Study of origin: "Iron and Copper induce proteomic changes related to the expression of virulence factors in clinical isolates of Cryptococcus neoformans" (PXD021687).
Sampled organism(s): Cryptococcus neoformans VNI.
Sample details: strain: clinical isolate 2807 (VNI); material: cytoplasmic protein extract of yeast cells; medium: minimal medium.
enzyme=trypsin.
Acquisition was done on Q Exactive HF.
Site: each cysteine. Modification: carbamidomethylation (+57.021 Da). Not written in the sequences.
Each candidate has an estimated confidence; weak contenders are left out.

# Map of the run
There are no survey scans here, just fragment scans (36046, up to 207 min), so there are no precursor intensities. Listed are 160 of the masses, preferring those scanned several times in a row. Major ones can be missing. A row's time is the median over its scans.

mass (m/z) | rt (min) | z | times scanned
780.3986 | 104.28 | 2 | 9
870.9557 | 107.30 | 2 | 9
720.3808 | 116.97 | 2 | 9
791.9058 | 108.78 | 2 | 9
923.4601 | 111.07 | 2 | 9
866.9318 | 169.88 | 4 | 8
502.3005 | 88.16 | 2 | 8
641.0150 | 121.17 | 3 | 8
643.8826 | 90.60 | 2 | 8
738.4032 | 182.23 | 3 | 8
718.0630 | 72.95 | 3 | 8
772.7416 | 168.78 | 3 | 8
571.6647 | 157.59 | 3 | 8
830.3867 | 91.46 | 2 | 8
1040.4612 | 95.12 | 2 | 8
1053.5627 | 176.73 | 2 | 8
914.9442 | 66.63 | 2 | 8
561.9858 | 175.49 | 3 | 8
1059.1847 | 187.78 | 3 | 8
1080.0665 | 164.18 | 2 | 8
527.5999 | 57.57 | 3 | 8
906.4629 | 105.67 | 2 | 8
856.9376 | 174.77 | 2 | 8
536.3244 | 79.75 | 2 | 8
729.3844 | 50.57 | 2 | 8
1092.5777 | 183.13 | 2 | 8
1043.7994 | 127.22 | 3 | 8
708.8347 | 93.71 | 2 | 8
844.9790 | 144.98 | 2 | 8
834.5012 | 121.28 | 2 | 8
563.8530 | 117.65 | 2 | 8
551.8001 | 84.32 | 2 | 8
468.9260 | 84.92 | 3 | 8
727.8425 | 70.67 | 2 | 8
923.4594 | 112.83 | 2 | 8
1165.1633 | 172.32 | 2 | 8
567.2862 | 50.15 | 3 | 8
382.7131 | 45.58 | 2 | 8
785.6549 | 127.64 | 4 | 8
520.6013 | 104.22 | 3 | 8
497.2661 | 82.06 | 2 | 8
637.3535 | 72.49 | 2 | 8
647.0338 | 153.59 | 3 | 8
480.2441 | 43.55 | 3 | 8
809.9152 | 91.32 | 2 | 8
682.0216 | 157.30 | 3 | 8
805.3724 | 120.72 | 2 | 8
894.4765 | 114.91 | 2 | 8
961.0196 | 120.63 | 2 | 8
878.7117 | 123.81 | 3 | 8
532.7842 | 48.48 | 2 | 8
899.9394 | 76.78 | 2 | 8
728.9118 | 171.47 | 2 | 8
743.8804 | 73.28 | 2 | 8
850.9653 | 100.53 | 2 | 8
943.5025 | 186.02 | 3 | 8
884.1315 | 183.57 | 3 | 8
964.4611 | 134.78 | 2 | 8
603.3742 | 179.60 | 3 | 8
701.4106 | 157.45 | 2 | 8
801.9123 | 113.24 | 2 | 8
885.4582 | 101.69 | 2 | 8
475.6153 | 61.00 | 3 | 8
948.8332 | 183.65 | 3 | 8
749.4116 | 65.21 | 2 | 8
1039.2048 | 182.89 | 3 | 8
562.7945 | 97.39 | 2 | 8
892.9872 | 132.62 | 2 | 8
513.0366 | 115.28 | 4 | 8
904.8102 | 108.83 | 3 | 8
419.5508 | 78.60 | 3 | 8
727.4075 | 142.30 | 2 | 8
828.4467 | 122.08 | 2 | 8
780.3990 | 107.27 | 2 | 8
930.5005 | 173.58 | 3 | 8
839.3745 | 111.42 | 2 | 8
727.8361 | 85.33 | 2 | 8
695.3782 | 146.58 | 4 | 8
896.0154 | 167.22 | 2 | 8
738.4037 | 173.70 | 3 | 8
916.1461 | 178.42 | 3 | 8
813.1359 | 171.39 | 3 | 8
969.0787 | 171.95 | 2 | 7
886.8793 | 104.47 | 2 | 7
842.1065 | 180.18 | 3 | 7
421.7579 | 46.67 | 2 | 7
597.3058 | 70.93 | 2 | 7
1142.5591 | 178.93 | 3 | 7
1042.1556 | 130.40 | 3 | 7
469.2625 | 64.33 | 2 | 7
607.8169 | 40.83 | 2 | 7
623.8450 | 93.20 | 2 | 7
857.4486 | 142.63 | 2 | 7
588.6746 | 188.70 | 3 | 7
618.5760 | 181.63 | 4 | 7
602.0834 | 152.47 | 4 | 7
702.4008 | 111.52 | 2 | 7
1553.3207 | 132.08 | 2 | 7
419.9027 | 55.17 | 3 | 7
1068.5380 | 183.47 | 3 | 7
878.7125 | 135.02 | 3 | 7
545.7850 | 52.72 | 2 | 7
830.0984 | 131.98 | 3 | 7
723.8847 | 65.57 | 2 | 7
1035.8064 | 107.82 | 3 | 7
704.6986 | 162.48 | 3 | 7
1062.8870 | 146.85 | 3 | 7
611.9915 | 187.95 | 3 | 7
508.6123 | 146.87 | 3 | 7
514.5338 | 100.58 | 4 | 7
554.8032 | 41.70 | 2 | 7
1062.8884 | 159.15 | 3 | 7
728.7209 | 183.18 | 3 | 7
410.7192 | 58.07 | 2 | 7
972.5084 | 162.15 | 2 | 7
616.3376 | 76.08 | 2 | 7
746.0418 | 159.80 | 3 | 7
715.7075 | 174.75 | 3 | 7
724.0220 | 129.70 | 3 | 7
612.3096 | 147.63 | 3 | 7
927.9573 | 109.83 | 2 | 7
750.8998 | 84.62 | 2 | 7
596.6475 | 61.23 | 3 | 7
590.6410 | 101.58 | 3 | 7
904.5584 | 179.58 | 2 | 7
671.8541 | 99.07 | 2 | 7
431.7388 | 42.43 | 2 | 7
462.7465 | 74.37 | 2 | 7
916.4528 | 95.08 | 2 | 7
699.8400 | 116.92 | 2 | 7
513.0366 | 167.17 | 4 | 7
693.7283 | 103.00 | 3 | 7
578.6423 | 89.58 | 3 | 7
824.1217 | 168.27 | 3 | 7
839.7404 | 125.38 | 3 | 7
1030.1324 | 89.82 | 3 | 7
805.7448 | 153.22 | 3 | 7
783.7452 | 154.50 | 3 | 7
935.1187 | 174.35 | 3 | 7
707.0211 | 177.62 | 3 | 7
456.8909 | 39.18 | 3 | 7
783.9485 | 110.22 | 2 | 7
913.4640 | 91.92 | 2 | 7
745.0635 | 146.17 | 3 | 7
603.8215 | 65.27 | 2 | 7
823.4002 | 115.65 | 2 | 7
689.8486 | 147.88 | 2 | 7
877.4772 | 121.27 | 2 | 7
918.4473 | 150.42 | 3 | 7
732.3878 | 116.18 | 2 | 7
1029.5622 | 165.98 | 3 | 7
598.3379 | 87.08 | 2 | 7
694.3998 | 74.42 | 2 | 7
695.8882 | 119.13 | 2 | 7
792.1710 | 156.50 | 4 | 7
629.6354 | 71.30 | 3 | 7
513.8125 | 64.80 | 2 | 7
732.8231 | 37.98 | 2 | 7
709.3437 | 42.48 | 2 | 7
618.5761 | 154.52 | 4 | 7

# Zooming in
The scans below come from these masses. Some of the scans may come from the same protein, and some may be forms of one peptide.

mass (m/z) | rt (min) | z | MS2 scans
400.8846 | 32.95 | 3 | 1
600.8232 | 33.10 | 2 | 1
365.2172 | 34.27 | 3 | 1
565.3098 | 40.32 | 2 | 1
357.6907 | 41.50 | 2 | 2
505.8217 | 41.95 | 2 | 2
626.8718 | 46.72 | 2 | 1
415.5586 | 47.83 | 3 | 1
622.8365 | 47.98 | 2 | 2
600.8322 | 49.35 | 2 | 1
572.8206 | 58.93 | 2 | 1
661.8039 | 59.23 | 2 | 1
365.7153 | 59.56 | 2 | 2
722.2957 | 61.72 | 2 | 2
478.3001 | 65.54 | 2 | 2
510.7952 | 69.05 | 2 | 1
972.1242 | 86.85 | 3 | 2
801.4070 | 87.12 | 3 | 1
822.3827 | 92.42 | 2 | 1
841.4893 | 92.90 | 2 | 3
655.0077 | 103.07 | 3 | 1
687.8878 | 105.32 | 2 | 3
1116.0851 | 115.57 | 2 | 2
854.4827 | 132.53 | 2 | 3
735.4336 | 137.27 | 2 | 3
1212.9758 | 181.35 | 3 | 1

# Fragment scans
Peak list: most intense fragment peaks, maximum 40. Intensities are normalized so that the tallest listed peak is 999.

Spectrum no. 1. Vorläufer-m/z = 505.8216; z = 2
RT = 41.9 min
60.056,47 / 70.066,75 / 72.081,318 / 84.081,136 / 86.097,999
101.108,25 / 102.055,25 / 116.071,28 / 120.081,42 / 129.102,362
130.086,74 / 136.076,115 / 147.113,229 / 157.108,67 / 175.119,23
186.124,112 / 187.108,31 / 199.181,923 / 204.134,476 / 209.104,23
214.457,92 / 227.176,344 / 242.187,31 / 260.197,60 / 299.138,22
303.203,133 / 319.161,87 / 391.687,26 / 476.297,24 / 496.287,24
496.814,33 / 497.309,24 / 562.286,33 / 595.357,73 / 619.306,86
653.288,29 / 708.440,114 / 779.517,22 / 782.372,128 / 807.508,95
Rank 1: RPIEVLVGK
ID confidence: 99%
Protein: Trehalose-6-phosphate phosphatase (TPS2, Q059G6)
Fragment assignments: 147.113 -> y1; 204.134 -> y2; 303.203 -> y3; 496.287 -> b4; 595.357 -> b5; 708.440 -> b6; 807.508 -> b7; 129.102 -> y1-H2O; 130.086 -> y1-NH3; 186.124 -> y2-H2O; 187.108 -> y2-NH3; 779.517 -> a7; 496.814 -> parent-H2O(2+); 497.309 -> parent-NH3(2+); 70.066 -> P immonium; 72.081 -> V immonium; 84.081 -> K-NH3 immonium; 86.097 -> L/I immonium; 101.108 -> K immonium; 102.055 -> E immonium

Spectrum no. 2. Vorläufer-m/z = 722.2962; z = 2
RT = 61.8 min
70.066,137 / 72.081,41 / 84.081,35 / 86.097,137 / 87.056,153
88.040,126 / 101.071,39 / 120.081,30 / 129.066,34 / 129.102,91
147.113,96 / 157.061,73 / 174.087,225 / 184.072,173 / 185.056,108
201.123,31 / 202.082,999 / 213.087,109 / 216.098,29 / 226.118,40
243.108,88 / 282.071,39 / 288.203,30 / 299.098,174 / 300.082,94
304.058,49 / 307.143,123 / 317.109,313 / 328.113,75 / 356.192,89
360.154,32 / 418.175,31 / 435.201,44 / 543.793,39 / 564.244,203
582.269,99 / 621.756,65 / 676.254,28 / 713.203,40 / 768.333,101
Rank 1: NSDPDFGEFQCK
ID confidence: 99%
Protein: Trehalose-6-phosphate phosphatase (TPS2, Q059G6)
Fragment assignments: 147.113 -> y1; 307.143 -> y2; 435.201 -> y3; 582.269 -> y4; 768.333 -> y6; 564.244 -> y9(2+); 621.756 -> y10(2+); 202.082 -> b2; 317.109 -> b3; 676.254 -> b6; 129.102 -> y1-H2O; 418.175 -> y3-NH3; 184.072 -> b2-H2O; 185.056 -> b2-NH3; 299.098 -> b3-H2O; 300.082 -> b3-NH3; 87.056 -> a1; 174.087 -> a2; 213.087 -> int. DP; 328.113 -> int. DPD; 360.154 -> int. PDF; 70.066 -> P immonium; 84.081 -> K-NH3 immonium; 88.040 -> D immonium; 101.071 -> Q immonium; 120.081 -> F immonium

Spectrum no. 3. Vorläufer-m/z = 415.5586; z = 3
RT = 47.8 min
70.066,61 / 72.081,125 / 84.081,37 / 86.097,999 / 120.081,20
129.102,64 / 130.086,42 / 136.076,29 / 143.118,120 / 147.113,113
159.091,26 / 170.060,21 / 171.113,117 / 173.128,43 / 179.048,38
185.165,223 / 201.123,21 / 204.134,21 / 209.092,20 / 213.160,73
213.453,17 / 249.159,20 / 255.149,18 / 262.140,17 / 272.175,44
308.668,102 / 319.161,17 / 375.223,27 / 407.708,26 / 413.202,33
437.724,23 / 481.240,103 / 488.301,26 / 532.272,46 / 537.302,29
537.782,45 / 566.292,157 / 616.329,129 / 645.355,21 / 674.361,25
Rank 1: LGLSAEHGSFVK
ID confidence: 99%
Protein: Trehalose-6-phosphate phosphatase (TPS2, Q059G6)
Fragment assignments: 147.113 -> y1; 537.302 -> y5; 674.361 -> y6; 437.724 -> y8(2+); 481.240 -> y9(2+); 537.782 -> y10(2+); 566.292 -> y11(2+); 171.113 -> b2; 129.102 -> y1-H2O; 130.086 -> y1-NH3; 143.118 -> a2; 173.128 -> int. LS-CO; 201.123 -> int. LS; 72.081 -> V immonium; 84.081 -> K-NH3 immonium; 86.097 -> L/I immonium; 120.081 -> F immonium

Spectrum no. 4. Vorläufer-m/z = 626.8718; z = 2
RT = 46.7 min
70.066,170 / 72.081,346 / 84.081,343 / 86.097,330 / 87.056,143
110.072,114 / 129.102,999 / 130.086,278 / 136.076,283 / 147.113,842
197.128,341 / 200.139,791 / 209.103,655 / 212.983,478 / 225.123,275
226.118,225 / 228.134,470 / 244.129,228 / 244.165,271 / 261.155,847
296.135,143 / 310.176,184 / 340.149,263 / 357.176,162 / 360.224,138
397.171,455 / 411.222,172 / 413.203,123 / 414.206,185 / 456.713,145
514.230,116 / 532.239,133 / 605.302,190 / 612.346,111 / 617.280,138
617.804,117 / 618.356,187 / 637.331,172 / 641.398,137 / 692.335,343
Rank 1: NLEVRPLAVNK
ID confidence: 99%
Protein: Trehalose-6-phosphate phosphatase (TPS2, Q059G6)
Fragment assignments: 147.113 -> y1; 261.155 -> y2; 360.224 -> y3; 641.398 -> y6; 228.134 -> b2; 357.176 -> b3; 612.346 -> b5; 129.102 -> y1-H2O; 130.086 -> y1-NH3; 244.129 -> y2-NH3; 340.149 -> b3-NH3; 87.056 -> a1; 200.139 -> a2; 618.356 -> parent-NH3(2+); 70.066 -> P immonium; 72.081 -> V immonium; 84.081 -> K-NH3 immonium; 86.097 -> L/I immonium

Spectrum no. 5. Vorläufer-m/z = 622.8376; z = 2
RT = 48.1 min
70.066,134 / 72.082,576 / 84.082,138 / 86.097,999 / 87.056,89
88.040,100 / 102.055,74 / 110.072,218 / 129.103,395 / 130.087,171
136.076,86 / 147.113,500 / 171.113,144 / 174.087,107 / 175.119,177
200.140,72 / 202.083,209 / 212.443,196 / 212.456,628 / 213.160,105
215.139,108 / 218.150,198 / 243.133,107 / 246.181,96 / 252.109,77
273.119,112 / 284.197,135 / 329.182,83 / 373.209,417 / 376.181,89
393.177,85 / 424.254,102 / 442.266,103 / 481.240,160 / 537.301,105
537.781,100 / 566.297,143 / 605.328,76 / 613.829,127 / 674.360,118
The same neutral mass as scan 3, in a different charge state and at about the same time. Recurring here: scan 3's b2, y1, y5, y6, y9(2+), y10(2+) and y11(2+).
Rank 1: LGLSAEHGSFVK
ID confidence: 99%
Protein: Trehalose-6-phosphate phosphatase (TPS2, Q059G6)
Fragment assignments: 147.113 -> y1; 246.181 -> y2; 537.301 -> y5; 674.360 -> y6; 481.240 -> y9(2+); 537.781 -> y10(2+); 566.297 -> y11(2+); 171.113 -> b2; 284.197 -> b3; 442.266 -> b5; 129.103 -> y1-H2O; 130.087 -> y1-NH3; 424.254 -> b5-H2O; 613.829 -> parent-H2O(2+); 329.182 -> int. GLSA; 72.082 -> V immonium; 84.082 -> K-NH3 immonium; 86.097 -> L/I immonium; 102.055 -> E immonium; 110.072 -> H immonium

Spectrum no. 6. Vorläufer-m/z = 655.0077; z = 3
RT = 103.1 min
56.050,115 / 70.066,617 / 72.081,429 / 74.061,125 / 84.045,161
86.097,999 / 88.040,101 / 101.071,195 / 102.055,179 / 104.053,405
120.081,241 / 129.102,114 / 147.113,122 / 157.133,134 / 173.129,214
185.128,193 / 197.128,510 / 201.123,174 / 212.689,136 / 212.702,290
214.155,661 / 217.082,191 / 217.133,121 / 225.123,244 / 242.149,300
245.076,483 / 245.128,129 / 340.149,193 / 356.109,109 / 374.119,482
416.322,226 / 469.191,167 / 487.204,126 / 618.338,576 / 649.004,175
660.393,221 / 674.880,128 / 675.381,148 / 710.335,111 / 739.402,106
Rank 1: none found

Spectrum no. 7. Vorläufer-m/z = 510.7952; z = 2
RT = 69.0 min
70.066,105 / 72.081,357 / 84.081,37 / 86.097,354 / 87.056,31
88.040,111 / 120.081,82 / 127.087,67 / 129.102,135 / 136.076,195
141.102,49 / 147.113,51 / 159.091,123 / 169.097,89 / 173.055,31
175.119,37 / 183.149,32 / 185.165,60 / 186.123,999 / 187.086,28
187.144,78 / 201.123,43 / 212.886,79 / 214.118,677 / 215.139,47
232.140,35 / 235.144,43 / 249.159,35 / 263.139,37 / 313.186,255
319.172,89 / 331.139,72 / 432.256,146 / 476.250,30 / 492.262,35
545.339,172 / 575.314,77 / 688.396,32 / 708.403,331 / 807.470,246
Rank 1: NVVYLISGR
ID confidence: 99%
Protein: Trehalose-6-phosphate phosphatase (TPS2, Q059G6)
Fragment assignments: 175.119 -> y1; 232.140 -> y2; 319.172 -> y3; 432.256 -> y4; 545.339 -> y5; 708.403 -> y6; 807.470 -> y7; 214.118 -> b2; 313.186 -> b3; 476.250 -> b4; 87.056 -> a1; 186.123 -> a2; 201.123 -> int. IS; 235.144 -> int. VY-CO; 263.139 -> int. VY; 72.081 -> V immonium; 86.097 -> L/I immonium; 136.076 -> Y immonium

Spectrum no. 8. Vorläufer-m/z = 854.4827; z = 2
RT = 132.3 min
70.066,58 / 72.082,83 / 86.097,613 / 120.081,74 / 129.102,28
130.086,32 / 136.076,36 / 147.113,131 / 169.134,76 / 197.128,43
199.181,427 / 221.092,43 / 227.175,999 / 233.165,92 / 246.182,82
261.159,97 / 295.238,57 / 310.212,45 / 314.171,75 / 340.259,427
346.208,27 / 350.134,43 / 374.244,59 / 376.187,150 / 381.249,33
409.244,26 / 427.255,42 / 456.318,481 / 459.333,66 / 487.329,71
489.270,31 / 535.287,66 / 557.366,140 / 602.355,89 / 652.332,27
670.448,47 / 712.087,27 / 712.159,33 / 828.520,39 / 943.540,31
Rank 1: LLLFDYDGTLTPIVK
ID confidence: 99%
Protein: Trehalose-6-phosphate phosphatase (TPS2, Q059G6)
Fragment assignments: 147.113 -> y1; 246.182 -> y2; 456.318 -> y4; 557.366 -> y5; 670.448 -> y6; 828.520 -> y8; 943.540 -> y9; 227.175 -> b2; 340.259 -> b3; 487.329 -> b4; 602.355 -> b5; 129.102 -> y1-H2O; 130.086 -> y1-NH3; 199.181 -> a2; 459.333 -> a4; 233.165 -> int. LF-CO; 261.159 -> int. LF; 310.212 -> int. PIV; 374.244 -> int. LLF; 376.187 -> int. LFD; 489.270 -> int. LLFD; 70.066 -> P immonium; 72.082 -> V immonium; 86.097 -> L/I immonium; 120.081 -> F immonium; 136.076 -> Y immonium

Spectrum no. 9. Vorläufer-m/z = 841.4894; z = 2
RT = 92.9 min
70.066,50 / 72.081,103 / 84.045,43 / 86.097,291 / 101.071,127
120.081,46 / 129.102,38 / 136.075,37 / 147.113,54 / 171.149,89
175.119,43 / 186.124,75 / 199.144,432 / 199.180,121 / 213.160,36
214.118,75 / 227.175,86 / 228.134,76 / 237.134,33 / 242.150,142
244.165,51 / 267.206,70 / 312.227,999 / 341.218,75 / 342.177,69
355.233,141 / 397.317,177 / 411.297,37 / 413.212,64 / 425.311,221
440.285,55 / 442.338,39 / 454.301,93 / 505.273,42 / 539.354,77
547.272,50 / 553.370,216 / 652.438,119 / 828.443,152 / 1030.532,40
Rank 1: VVLIQVTTPALSESPK
ID confidence: 99%
Protein: Trehalose-6-phosphate phosphatase (TPS2, Q059G6)
Fragment assignments: 147.113 -> y1; 244.165 -> y2; 547.272 -> y5; 828.443 -> y8; 1030.532 -> y10; 199.144 -> b2; 312.227 -> b3; 425.311 -> b4; 553.370 -> b5; 652.438 -> b6; 129.102 -> y1-H2O; 171.149 -> a2; 397.317 -> a4; 199.180 -> int. LI-CO; 213.160 -> int. VL; 227.175 -> int. LI; 228.134 -> int. QV; 242.150 -> int. IQ; 341.218 -> int. IQV; 355.233 -> int. LIQ; 454.301 -> int. VLIQ; 70.066 -> P immonium; 72.081 -> V immonium; 84.045 -> E-H2O immonium; 86.097 -> L/I immonium; 101.071 -> Q immonium

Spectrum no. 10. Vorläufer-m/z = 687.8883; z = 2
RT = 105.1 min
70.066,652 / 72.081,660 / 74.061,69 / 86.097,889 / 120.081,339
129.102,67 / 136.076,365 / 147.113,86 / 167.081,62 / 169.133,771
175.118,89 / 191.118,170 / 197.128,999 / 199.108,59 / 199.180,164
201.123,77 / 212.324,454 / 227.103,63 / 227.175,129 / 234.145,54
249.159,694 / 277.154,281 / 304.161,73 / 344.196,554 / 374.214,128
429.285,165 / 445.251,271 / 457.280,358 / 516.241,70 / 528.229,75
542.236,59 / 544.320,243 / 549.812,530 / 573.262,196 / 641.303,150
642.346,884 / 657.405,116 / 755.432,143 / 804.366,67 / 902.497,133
Rank 1: YIPVFLPPDVSK
ID confidence: 99%
Protein: Trehalose-6-phosphate phosphatase (TPS2, Q059G6)
Fragment assignments: 147.113 -> y1; 234.145 -> y2; 642.346 -> y6; 755.432 -> y7; 902.497 -> y8; 549.812 -> y10(2+); 277.154 -> b2; 129.102 -> y1-H2O; 249.159 -> a2; 169.133 -> int. PV-CO; 197.128 -> int. PV; 344.196 -> int. PVF; 457.280 -> int. IPVF; 70.066 -> P immonium; 72.081 -> V immonium; 86.097 -> L/I immonium; 120.081 -> F immonium; 136.076 -> Y immonium

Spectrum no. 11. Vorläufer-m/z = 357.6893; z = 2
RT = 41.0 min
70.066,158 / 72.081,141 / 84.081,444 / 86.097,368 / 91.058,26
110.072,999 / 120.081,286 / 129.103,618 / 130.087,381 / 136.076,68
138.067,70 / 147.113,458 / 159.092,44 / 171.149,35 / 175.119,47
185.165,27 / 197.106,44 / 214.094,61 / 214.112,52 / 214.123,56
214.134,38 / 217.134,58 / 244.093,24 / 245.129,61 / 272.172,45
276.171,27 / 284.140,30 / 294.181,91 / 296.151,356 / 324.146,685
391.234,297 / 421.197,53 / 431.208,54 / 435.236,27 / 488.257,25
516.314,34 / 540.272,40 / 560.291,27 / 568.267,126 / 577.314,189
Rank 1: no confident match

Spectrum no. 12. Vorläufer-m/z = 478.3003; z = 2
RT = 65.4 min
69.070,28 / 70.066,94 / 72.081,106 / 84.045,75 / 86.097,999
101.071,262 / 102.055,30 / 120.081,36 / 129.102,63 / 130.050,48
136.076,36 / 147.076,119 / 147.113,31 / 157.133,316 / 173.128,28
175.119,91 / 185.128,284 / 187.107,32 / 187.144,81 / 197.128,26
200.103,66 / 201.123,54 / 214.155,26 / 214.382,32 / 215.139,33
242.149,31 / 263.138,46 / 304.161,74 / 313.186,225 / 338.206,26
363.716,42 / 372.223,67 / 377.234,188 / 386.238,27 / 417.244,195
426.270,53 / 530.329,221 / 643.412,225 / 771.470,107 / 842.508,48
Rank 1: IAQLILER
ID confidence: 99%
Protein: Deoxyuridine 5'-triphosphate nucleotidohydrolase (CNAG_06141, J9VV69)
Fragment assignments: 175.119 -> y1; 304.161 -> y2; 417.244 -> y3; 530.329 -> y4; 643.412 -> y5; 771.470 -> y6; 386.238 -> y6(2+); 842.508 -> y7; 185.128 -> b2; 313.186 -> b3; 426.270 -> b4; 377.234 -> y6-H2O(2+); 157.133 -> a2; 200.103 -> int. AQ; 214.155 -> int. QL-CO; 242.149 -> int. QL; 84.045 -> E-H2O immonium; 86.097 -> L/I immonium; 101.071 -> Q immonium; 102.055 -> E immonium

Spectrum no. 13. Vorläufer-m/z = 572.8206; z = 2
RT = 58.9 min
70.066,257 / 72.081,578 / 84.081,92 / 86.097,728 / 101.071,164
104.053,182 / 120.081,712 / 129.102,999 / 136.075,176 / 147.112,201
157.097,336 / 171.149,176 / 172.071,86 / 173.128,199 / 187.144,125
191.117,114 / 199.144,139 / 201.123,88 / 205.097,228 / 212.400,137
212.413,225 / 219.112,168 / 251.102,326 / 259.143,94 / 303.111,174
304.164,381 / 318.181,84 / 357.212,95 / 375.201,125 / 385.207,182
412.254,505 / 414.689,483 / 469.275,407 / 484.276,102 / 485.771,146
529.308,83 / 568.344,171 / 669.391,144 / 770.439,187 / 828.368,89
Rank 1: GVFATTVGPPAK
ID confidence: 99%
Protein: Trehalose-6-phosphate phosphatase (TPS2, Q059G6)
Fragment assignments: 147.112 -> y1; 412.254 -> y4; 469.275 -> y5; 568.344 -> y6; 669.391 -> y7; 770.439 -> y8; 157.097 -> b2; 304.164 -> b3; 375.201 -> b4; 201.123 -> y2-NH3; 485.771 -> y10-H2O(2+); 129.102 -> a2; 191.117 -> int. FA-CO; 219.112 -> int. FA; 318.181 -> int. VFA; 70.066 -> P immonium; 72.081 -> V immonium; 84.081 -> K-NH3 immonium; 120.081 -> F immonium

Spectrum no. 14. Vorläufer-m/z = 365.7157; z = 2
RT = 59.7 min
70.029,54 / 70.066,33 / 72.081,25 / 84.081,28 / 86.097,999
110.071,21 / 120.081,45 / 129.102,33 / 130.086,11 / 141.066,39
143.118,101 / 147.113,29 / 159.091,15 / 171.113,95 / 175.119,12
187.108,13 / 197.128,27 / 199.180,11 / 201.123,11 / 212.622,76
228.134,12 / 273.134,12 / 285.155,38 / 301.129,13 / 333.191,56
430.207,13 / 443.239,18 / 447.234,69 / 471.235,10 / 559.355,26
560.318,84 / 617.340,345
Rank 1: no confident match

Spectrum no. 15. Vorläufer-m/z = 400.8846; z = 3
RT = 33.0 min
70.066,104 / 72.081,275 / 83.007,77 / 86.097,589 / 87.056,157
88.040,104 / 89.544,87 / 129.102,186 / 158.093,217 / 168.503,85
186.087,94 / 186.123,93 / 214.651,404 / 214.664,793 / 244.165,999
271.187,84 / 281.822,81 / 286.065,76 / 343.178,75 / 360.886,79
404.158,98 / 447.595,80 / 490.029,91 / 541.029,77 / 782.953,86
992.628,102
Rank 1: NAIAALCKDPK
ID confidence: 60%
Protein: Trehalose-6-phosphate phosphatase (TPS2, Q059G6), if the peptide is right
Fragment assignments: 244.165 -> y2; 186.087 -> b2; 129.102 -> y1-H2O; 87.056 -> a1; 158.093 -> a2; 404.158 -> int. CKD; 70.066 -> P immonium; 86.097 -> L/I immonium; 88.040 -> D immonium

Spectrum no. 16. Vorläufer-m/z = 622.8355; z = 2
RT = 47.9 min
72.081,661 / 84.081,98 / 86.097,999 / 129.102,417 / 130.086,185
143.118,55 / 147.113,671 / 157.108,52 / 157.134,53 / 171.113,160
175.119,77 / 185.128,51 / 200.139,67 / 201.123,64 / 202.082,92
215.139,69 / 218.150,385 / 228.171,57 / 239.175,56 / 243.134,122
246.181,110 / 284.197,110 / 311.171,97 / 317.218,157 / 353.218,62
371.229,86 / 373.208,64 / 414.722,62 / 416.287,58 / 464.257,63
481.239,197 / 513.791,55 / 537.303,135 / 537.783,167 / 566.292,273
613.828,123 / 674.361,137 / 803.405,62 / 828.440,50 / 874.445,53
The same neutral mass as scan 3, at another charge and at about the same time. Shared peaks include that scan's b2, y1, y5, y6, y9(2+), y10(2+) and y11(2+).
Rank 1: LGLSAEHGSFVK
ID confidence: 99%
Protein: Trehalose-6-phosphate phosphatase (TPS2, Q059G6)
Fragment assignments: 147.113 -> y1; 246.181 -> y2; 537.303 -> y5; 674.361 -> y6; 803.405 -> y7; 874.445 -> y8; 481.239 -> y9(2+); 537.783 -> y10(2+); 566.292 -> y11(2+); 171.113 -> b2; 284.197 -> b3; 371.229 -> b4; 129.102 -> y1-H2O; 130.086 -> y1-NH3; 228.171 -> y2-H2O; 353.218 -> b4-H2O; 143.118 -> a2; 613.828 -> parent-H2O(2+); 201.123 -> int. LS; 72.081 -> V immonium; 84.081 -> K-NH3 immonium; 86.097 -> L/I immonium

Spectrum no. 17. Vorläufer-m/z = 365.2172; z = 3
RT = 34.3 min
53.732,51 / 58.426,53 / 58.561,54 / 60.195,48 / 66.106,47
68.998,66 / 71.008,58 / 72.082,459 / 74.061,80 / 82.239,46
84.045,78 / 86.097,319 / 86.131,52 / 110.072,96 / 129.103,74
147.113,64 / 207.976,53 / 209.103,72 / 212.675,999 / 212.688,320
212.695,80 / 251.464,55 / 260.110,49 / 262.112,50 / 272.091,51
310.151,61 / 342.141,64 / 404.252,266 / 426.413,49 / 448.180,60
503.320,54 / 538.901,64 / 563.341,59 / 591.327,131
Rank 1: TAHPALVSGIK
ID confidence: 90%
Protein: Trehalose-6-phosphate phosphatase (TPS2, Q059G6)
Fragment assignments: 147.113 -> y1; 74.061 -> y1(2+); 404.252 -> y4; 503.320 -> y5; 310.151 -> b3; 591.327 -> b6; 129.103 -> y1-H2O; 72.082 -> V immonium; 86.097 -> L/I immonium; 110.072 -> H immonium

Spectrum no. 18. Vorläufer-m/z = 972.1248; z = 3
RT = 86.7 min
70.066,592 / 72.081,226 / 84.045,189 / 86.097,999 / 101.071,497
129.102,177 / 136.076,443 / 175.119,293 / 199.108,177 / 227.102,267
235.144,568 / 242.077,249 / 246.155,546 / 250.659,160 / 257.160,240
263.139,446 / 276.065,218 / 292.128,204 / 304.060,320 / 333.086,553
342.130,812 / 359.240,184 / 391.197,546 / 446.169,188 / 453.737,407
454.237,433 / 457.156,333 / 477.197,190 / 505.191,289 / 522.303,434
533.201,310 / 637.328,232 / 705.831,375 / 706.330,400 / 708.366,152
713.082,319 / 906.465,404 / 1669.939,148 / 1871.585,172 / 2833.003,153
Rank 1: VYQKPDQISIGCDPEDYPTADYIAR
ID confidence: 90%
Protein: Glucosidase (CNAG_00897, J9VLU5)
Fragment assignments: 175.119 -> y1; 246.155 -> y2; 359.240 -> y3; 522.303 -> y4; 637.328 -> y5; 708.366 -> y6; 906.465 -> y8; 453.737 -> y8(2+); 705.831 -> y12(2+); 263.139 -> b2; 391.197 -> b3; 235.144 -> a2; 199.108 -> int. PT; 227.102 -> int. PE; 257.160 -> int. QK; 276.065 -> int. CD; 292.128 -> int. YQ; 333.086 -> int. GCD; 342.130 -> int. DPE; 446.169 -> int. IGCD; 457.156 -> int. DPED; 477.197 -> int. DYPT; 505.191 -> int. PEDY; 70.066 -> P immonium; 72.081 -> V immonium; 84.045 -> E-H2O immonium; 86.097 -> L/I immonium; 101.071 -> Q immonium; 136.076 -> Y immonium; 454.237 -> y8(2+) iso1; 706.330 -> y12(2+) iso1

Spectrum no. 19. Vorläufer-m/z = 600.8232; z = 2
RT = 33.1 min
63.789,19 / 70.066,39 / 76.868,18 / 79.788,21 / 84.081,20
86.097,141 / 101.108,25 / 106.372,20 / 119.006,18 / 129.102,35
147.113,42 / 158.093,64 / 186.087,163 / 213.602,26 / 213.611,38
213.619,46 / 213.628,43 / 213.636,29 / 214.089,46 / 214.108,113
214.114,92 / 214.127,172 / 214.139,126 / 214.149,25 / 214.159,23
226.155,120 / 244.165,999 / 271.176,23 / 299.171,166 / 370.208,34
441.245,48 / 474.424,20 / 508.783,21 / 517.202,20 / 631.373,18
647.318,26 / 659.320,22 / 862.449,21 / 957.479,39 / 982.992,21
Rank 1: NAIAALCKDPK
ID confidence: 99%
Protein: Trehalose-6-phosphate phosphatase (TPS2, Q059G6)
Fragment assignments: 147.113 -> y1; 244.165 -> y2; 647.318 -> y5; 186.087 -> b2; 299.171 -> b3; 370.208 -> b4; 441.245 -> b5; 957.479 -> b9; 129.102 -> y1-H2O; 226.155 -> y2-H2O; 158.093 -> a2; 271.176 -> a3; 70.066 -> P immonium; 84.081 -> K-NH3 immonium; 86.097 -> L/I immonium; 101.108 -> K immonium

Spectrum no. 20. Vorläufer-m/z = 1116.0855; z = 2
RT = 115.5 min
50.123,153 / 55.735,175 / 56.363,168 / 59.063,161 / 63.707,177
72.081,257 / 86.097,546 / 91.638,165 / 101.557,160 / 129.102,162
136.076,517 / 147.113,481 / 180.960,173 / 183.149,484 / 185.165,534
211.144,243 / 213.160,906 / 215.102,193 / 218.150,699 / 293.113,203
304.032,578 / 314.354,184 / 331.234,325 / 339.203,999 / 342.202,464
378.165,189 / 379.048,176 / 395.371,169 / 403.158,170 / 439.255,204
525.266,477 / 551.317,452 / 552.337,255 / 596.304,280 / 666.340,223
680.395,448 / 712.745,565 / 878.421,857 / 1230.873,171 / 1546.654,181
Rank 1: no peptide assigned

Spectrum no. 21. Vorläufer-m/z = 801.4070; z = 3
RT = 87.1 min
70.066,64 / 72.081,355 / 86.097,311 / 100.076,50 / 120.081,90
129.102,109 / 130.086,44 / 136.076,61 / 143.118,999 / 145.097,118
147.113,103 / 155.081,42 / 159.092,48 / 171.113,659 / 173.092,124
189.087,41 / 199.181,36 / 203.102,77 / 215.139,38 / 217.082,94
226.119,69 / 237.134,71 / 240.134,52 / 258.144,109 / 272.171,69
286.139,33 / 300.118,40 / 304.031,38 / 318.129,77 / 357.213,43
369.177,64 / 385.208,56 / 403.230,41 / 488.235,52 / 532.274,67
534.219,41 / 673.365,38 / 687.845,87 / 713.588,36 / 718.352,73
Rank 1: AVSETYPVAHSSGLLTAWEQQK
ID confidence: 90%
Protein: WD-repeat protein mip1 (CNAG_01063, J9VLF3)
Fragment assignments: 147.113 -> y1; 403.230 -> y3; 532.274 -> y4; 718.352 -> y5; 171.113 -> b2; 258.144 -> b3; 488.235 -> b5; 129.102 -> y1-H2O; 130.086 -> y1-NH3; 240.134 -> b3-H2O; 369.177 -> b4-H2O; 143.118 -> a2; 145.097 -> int. TA-CO; 155.081 -> int. TA-H2O; 173.092 -> int. TA; 189.087 -> int. SE-CO; 215.139 -> int. LT; 217.082 -> int. SE; 300.118 -> int. SET-H2O; 318.129 -> int. SET; 70.066 -> P immonium; 72.081 -> V immonium; 86.097 -> L/I immonium; 136.076 -> Y immonium; 159.092 -> W immonium

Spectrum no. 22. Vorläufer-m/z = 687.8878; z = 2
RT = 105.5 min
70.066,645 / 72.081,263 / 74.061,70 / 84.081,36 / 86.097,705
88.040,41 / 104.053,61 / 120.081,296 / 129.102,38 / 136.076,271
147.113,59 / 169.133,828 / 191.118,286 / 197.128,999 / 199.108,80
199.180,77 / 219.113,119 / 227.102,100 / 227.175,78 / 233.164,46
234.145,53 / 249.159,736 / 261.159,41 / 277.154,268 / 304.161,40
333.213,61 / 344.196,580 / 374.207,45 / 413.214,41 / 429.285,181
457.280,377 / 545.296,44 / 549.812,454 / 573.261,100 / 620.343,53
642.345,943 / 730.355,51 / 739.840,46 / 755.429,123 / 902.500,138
The same precursor as scan 10 and at about the same time. The peaks in common include that scan's b2, y1, y2, y6, y7, y8 and y10(2+).
Rank 1: YIPVFLPPDVSK
ID confidence: 99%
Protein: Trehalose-6-phosphate phosphatase (TPS2, Q059G6)
Fragment assignments: 147.113 -> y1; 234.145 -> y2; 333.213 -> y3; 545.296 -> y5; 642.345 -> y6; 755.429 -> y7; 902.500 -> y8; 549.812 -> y10(2+); 277.154 -> b2; 374.207 -> b3; 620.343 -> b5; 129.102 -> y1-H2O; 249.159 -> a2; 169.133 -> int. PV-CO; 197.128 -> int. PV; 233.164 -> int. FL-CO; 261.159 -> int. FL; 344.196 -> int. PVF; 457.280 -> int. IPVF; 70.066 -> P immonium; 72.081 -> V immonium; 84.081 -> K-NH3 immonium; 86.097 -> L/I immonium; 88.040 -> D immonium; 120.081 -> F immonium; 136.076 -> Y immonium

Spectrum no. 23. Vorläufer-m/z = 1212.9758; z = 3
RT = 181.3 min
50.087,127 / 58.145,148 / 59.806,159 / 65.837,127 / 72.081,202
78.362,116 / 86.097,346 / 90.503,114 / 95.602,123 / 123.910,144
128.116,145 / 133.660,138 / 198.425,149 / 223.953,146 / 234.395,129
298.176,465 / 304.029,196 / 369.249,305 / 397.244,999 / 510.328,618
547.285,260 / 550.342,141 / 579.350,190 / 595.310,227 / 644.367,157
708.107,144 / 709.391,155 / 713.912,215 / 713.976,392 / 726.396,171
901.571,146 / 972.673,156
Rank 1: SPLVLSEFMGTAPSFASALQINPHDLLGVAQAINK
ID confidence: 60%
Protein: Trehalose-6-phosphate phosphatase (TPS2, Q059G6), if the peptide is right
Fragment assignments: 644.367 -> y6; 298.176 -> b3; 397.244 -> b4; 510.328 -> b5; 726.396 -> b7; 579.350 -> b6-H2O; 369.249 -> a4; 72.081 -> V immonium; 86.097 -> L/I immonium

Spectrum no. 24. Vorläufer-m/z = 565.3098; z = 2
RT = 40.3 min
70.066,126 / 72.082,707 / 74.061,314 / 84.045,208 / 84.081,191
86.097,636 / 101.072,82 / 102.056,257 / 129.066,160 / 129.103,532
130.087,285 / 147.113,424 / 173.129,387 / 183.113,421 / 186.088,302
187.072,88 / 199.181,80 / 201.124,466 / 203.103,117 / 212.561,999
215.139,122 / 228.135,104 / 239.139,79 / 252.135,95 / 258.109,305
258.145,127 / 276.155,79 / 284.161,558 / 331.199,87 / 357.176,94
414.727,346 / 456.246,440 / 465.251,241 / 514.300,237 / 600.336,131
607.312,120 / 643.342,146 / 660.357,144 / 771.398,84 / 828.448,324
Rank 1: VTTPALSESPK
ID confidence: 98%
Protein: Trehalose-6-phosphate phosphatase (TPS2, Q059G6)
Fragment assignments: 147.113 -> y1; 331.199 -> y3; 660.357 -> y6; 828.448 -> y8; 414.727 -> y8(2+); 465.251 -> y9(2+); 201.124 -> b2; 129.103 -> y1-H2O; 130.087 -> y1-NH3; 456.246 -> y9-H2O(2+); 183.113 -> b2-H2O; 284.161 -> b3-H2O; 173.129 -> a2; 203.103 -> int. TT; 70.066 -> P immonium; 72.082 -> V immonium; 74.061 -> T immonium; 84.045 -> E-H2O immonium; 84.081 -> K-NH3 immonium; 86.097 -> L/I immonium; 102.056 -> E immonium

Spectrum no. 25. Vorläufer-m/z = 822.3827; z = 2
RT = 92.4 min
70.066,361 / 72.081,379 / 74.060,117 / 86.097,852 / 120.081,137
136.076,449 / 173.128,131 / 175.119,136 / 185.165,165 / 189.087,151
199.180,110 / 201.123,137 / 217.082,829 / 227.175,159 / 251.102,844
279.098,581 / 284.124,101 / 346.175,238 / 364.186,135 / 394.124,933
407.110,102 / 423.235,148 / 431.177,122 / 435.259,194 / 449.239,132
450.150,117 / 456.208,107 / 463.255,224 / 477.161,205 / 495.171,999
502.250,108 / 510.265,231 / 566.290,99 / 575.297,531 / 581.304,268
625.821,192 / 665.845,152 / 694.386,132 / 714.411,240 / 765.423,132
Rank 1: DYDTPGETALASTFR
ID confidence: 99%
Protein: WD-repeat protein mip1 (CNAG_01063, J9VLF3)
Fragment assignments: 175.119 -> y1; 423.235 -> y3; 510.265 -> y4; 581.304 -> y5; 694.386 -> y6; 765.423 -> y7; 575.297 -> y11(2+); 625.821 -> y12(2+); 279.098 -> b2; 394.124 -> b3; 495.171 -> b4; 566.290 -> y11-H2O(2+); 477.161 -> b4-H2O; 251.102 -> a2; 189.087 -> int. ST; 217.082 -> int. DT; 284.124 -> int. PGE; 456.208 -> int. PGETA; 70.066 -> P immonium; 74.060 -> T immonium; 86.097 -> L/I immonium; 120.081 -> F immonium; 136.076 -> Y immonium

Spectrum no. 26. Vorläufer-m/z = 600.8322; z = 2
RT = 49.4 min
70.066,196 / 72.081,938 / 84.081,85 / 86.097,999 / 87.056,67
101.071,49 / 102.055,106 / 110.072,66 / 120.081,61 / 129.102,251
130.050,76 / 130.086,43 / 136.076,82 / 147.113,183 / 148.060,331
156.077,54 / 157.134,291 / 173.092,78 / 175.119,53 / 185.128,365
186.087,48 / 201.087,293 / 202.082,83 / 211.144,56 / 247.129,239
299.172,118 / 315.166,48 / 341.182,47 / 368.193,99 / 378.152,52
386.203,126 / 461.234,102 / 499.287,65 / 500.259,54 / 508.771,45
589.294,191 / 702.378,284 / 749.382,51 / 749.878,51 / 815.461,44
Rank 1: IANSLIQDAQK
ID confidence: 99%
Protein: BRO domain-containing protein 1 (CNAG_03372, J9VQ47)
Fragment assignments: 147.113 -> y1; 461.234 -> y4; 589.294 -> y5; 702.378 -> y6; 815.461 -> y7; 508.771 -> y9(2+); 185.128 -> b2; 299.172 -> b3; 386.203 -> b4; 499.287 -> b5; 129.102 -> y1-H2O; 130.086 -> y1-NH3; 500.259 -> y9-NH3(2+); 368.193 -> b4-H2O; 157.134 -> a2; 186.087 -> int. AN; 202.082 -> int. NS; 315.166 -> int. NSL; 84.081 -> K-NH3 immonium; 86.097 -> L/I immonium; 87.056 -> N immonium; 101.071 -> Q immonium

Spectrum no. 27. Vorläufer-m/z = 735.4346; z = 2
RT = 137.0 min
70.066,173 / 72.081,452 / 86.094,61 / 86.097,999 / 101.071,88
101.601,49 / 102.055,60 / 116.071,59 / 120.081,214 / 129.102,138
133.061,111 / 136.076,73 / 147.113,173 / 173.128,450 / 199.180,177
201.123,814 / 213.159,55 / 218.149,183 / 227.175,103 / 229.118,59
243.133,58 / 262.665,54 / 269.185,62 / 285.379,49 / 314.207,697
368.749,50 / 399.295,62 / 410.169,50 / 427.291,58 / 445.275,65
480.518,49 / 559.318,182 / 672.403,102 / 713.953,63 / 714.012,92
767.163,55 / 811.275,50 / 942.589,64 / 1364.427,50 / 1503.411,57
Rank 1: not identified

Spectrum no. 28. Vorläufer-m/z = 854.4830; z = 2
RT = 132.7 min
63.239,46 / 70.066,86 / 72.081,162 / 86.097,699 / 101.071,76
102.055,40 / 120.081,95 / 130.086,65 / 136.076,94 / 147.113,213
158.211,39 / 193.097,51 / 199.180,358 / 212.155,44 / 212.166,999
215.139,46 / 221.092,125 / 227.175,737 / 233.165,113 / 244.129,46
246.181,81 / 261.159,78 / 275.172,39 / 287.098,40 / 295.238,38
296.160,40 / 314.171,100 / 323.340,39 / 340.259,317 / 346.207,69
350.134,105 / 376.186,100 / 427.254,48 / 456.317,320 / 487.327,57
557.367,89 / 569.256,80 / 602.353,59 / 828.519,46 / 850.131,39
Same precursor as scan 8 and at about the same time. Recurring here: scan 8's b3, b4, b5, y1, y2, y4, y5 and y8.
Rank 1: LLLFDYDGTLTPIVK
ID confidence: 99%
Protein: Trehalose-6-phosphate phosphatase (TPS2, Q059G6)
Fragment assignments: 147.113 -> y1; 246.181 -> y2; 456.317 -> y4; 557.367 -> y5; 828.519 -> y8; 227.175 -> b2; 340.259 -> b3; 487.327 -> b4; 602.353 -> b5; 130.086 -> y1-NH3; 199.180 -> a2; 215.139 -> int. TL; 233.165 -> int. LF-CO; 261.159 -> int. LF; 376.186 -> int. LFD; 70.066 -> P immonium; 72.081 -> V immonium; 86.097 -> L/I immonium; 120.081 -> F immonium; 136.076 -> Y immonium

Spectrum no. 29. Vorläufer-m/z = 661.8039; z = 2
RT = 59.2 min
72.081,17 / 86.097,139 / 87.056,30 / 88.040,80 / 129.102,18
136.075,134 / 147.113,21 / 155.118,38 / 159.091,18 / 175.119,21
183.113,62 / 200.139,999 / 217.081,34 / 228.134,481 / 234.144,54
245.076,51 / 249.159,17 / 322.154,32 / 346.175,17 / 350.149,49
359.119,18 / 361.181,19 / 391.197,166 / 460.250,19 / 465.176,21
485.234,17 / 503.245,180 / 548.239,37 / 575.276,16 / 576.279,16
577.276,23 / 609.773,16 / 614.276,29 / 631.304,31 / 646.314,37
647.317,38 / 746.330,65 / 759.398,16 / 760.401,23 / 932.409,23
Rank 1: NIYWDQPGDSK
ID confidence: 99%
Protein: Glucosidase (CNAG_00897, J9VLU5)
Fragment assignments: 147.113 -> y1; 234.144 -> y2; 503.245 -> y5; 631.304 -> y6; 746.330 -> y7; 932.409 -> y8; 548.239 -> y9(2+); 228.134 -> b2; 391.197 -> b3; 577.276 -> b4; 129.102 -> y1-H2O; 485.234 -> y5-H2O; 614.276 -> y6-NH3; 87.056 -> a1; 200.139 -> a2; 322.154 -> int. YW-CO; 350.149 -> int. YW; 465.176 -> int. YWD; 86.097 -> L/I immonium; 88.040 -> D immonium; 136.075 -> Y immonium; 159.091 -> W immonium
Likely also present: DENTTLADVADR/2 at m/z 660.31, with 175.119 -> y1; 245.076 -> b2; 359.119 -> b3; 361.181 -> y3; 460.250 -> y4; 575.276 -> y5; 646.314 -> y6; 759.398 -> y7

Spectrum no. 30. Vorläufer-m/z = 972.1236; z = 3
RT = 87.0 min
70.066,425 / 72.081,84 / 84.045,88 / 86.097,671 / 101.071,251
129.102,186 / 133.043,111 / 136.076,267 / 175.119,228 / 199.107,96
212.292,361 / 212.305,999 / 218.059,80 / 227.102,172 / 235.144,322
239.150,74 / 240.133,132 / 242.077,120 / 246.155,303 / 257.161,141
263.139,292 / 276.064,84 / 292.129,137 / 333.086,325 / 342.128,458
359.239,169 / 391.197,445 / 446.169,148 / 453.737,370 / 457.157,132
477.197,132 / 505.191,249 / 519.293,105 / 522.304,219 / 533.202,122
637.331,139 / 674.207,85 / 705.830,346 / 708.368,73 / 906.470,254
The same precursor as scan 18 and at about the same time. The peaks in common include scan 18's y2, y3, y4, y5, y6, y8, y8(2+) and y12(2+).
Rank 1: VYQKPDQISIGCDPEDYPTADYIAR
ID confidence: 90%
Protein: Glucosidase (CNAG_00897, J9VLU5)
Fragment assignments: 175.119 -> y1; 246.155 -> y2; 359.239 -> y3; 522.304 -> y4; 637.331 -> y5; 708.368 -> y6; 906.470 -> y8; 453.737 -> y8(2+); 705.830 -> y12(2+); 263.139 -> b2; 391.197 -> b3; 519.293 -> b4; 235.144 -> a2; 199.107 -> int. PT; 218.059 -> int. GC; 227.102 -> int. PE; 257.161 -> int. QK; 276.064 -> int. CD; 292.129 -> int. YQ; 333.086 -> int. GCD; 342.128 -> int. DPE; 446.169 -> int. IGCD; 457.157 -> int. DPED; 477.197 -> int. DYPT; 505.191 -> int. PEDY; 70.066 -> P immonium; 72.081 -> V immonium; 84.045 -> E-H2O immonium; 86.097 -> L/I immonium; 101.071 -> Q immonium; 133.043 -> C(cam) immonium; 136.076 -> Y immonium

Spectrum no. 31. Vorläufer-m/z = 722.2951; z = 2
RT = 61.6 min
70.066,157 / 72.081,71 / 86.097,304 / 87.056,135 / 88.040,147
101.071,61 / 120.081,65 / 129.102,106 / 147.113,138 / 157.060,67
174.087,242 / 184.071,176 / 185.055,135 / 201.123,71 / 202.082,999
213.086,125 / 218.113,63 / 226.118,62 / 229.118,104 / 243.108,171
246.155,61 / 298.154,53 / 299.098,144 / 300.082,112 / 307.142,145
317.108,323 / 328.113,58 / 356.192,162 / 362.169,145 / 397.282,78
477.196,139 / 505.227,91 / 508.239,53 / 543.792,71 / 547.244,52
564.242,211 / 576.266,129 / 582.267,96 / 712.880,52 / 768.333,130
Same precursor as scan 2 and at about the same time. Shared peaks include scan 2's b2, b3, y1, y2, y4, y6 and y9(2+).
Rank 1: NSDPDFGEFQCK
ID confidence: 99%
Protein: Trehalose-6-phosphate phosphatase (TPS2, Q059G6)
Fragment assignments: 147.113 -> y1; 307.142 -> y2; 582.267 -> y4; 768.333 -> y6; 564.242 -> y9(2+); 202.082 -> b2; 317.108 -> b3; 129.102 -> y1-H2O; 184.071 -> b2-H2O; 185.055 -> b2-NH3; 299.098 -> b3-H2O; 300.082 -> b3-NH3; 87.056 -> a1; 174.087 -> a2; 213.086 -> int. DP; 328.113 -> int. DPD; 70.066 -> P immonium; 88.040 -> D immonium; 101.071 -> Q immonium; 120.081 -> F immonium

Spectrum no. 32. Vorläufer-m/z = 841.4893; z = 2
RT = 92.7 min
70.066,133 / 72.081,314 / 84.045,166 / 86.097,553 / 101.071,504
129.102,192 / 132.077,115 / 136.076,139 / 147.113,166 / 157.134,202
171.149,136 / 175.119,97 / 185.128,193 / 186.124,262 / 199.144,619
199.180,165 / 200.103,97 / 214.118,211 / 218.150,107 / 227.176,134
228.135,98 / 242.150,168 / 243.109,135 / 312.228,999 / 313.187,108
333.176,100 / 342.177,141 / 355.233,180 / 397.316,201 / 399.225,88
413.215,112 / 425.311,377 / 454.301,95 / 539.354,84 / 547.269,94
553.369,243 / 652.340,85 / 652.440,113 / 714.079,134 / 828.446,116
Same precursor as scan 9 and at about the same time. Recurring here: scan 9's b2, b3, b4, b5, b6, y1, y5 and y8.
Rank 1: VVLIQVTTPALSESPK
ID confidence: 99%
Protein: Trehalose-6-phosphate phosphatase (TPS2, Q059G6)
Fragment assignments: 147.113 -> y1; 547.269 -> y5; 828.446 -> y8; 199.144 -> b2; 312.228 -> b3; 425.311 -> b4; 553.369 -> b5; 652.440 -> b6; 129.102 -> y1-H2O; 313.187 -> y3-H2O; 171.149 -> a2; 397.316 -> a4; 157.134 -> int. AL-CO; 185.128 -> int. AL; 199.180 -> int. LI-CO; 227.176 -> int. LI; 228.135 -> int. QV; 242.150 -> int. IQ; 355.233 -> int. LIQ; 399.225 -> int. VTTP; 454.301 -> int. VLIQ; 70.066 -> P immonium; 72.081 -> V immonium; 84.045 -> E-H2O immonium; 86.097 -> L/I immonium; 101.071 -> Q immonium

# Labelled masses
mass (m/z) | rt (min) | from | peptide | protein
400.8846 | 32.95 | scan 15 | NAIAALCKDPK (uncertain) | TPS2, if the peptide is right
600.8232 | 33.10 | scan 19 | NAIAALCKDPK | TPS2
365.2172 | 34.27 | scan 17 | TAHPALVSGIK | TPS2
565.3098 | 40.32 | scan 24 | VTTPALSESPK | TPS2
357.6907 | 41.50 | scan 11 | not assigned | -
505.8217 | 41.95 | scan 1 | RPIEVLVGK | TPS2
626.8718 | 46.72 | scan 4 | NLEVRPLAVNK | TPS2
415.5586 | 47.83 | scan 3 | LGLSAEHGSFVK | TPS2
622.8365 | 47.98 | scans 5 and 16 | LGLSAEHGSFVK | TPS2
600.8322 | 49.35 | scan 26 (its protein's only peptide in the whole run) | IANSLIQDAQK | BRO domain-containing protein 1 (J9VQ47) (rests on one peptide)
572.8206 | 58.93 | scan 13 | GVFATTVGPPAK | TPS2
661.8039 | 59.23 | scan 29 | NIYWDQPGDSK | Glucosidase (J9VLU5)
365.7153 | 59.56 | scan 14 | not assigned | -
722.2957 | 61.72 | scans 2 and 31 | NSDPDFGEFQCK | TPS2
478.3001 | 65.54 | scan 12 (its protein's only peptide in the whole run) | IAQLILER | Deoxyuridine 5'-triphosphate nucleotidohydrolase (J9VV69) (rests on one peptide)
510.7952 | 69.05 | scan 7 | NVVYLISGR | TPS2
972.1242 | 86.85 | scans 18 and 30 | VYQKPDQISIGCDPEDYPTADYIAR | Glucosidase (J9VLU5)
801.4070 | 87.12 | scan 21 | AVSETYPVAHSSGLLTAWEQQK | WD-repeat protein mip1 (J9VLF3)
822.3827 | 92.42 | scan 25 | DYDTPGETALASTFR | WD-repeat protein mip1 (J9VLF3)
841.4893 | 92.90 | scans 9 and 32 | VVLIQVTTPALSESPK | TPS2
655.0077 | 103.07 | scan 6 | not assigned | -
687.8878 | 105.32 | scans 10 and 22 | YIPVFLPPDVSK | TPS2
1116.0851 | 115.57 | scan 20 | not assigned | -
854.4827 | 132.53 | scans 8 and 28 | LLLFDYDGTLTPIVK | TPS2
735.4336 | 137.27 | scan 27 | not assigned | -
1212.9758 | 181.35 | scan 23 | SPLVLSEFMGTAPSFASALQINPHDLLGVAQAINK (uncertain) | TPS2, if the peptide is right

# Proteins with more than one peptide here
- Scans 1, 2, 3, 4, 5, 7, 8, 9, 10, 13, 16, 17, 19, 22, 24, 28, 31 and 32: 12 peptides of Trehalose-6-phosphate phosphatase (TPS2, Q059G6). These scans cover residues 99-109, 210-221, 512-527, 701-715, 728-747, 762-773, 824-835, 849-857, 859-869 and 948-959 of its 987 residues. Scans 15 and 23 may belong here too.
- Scans 18, 29 and 30: 2 peptides of Glucosidase (CNAG_00897, J9VLU5). These scans cover residues 470-480 and 569-593 of its 622 residues.
- Scans 21 and 25: 2 peptides of WD-repeat protein mip1 (CNAG_01063, J9VLF3). These scans cover residues 1244-1280 of its 1507 residues.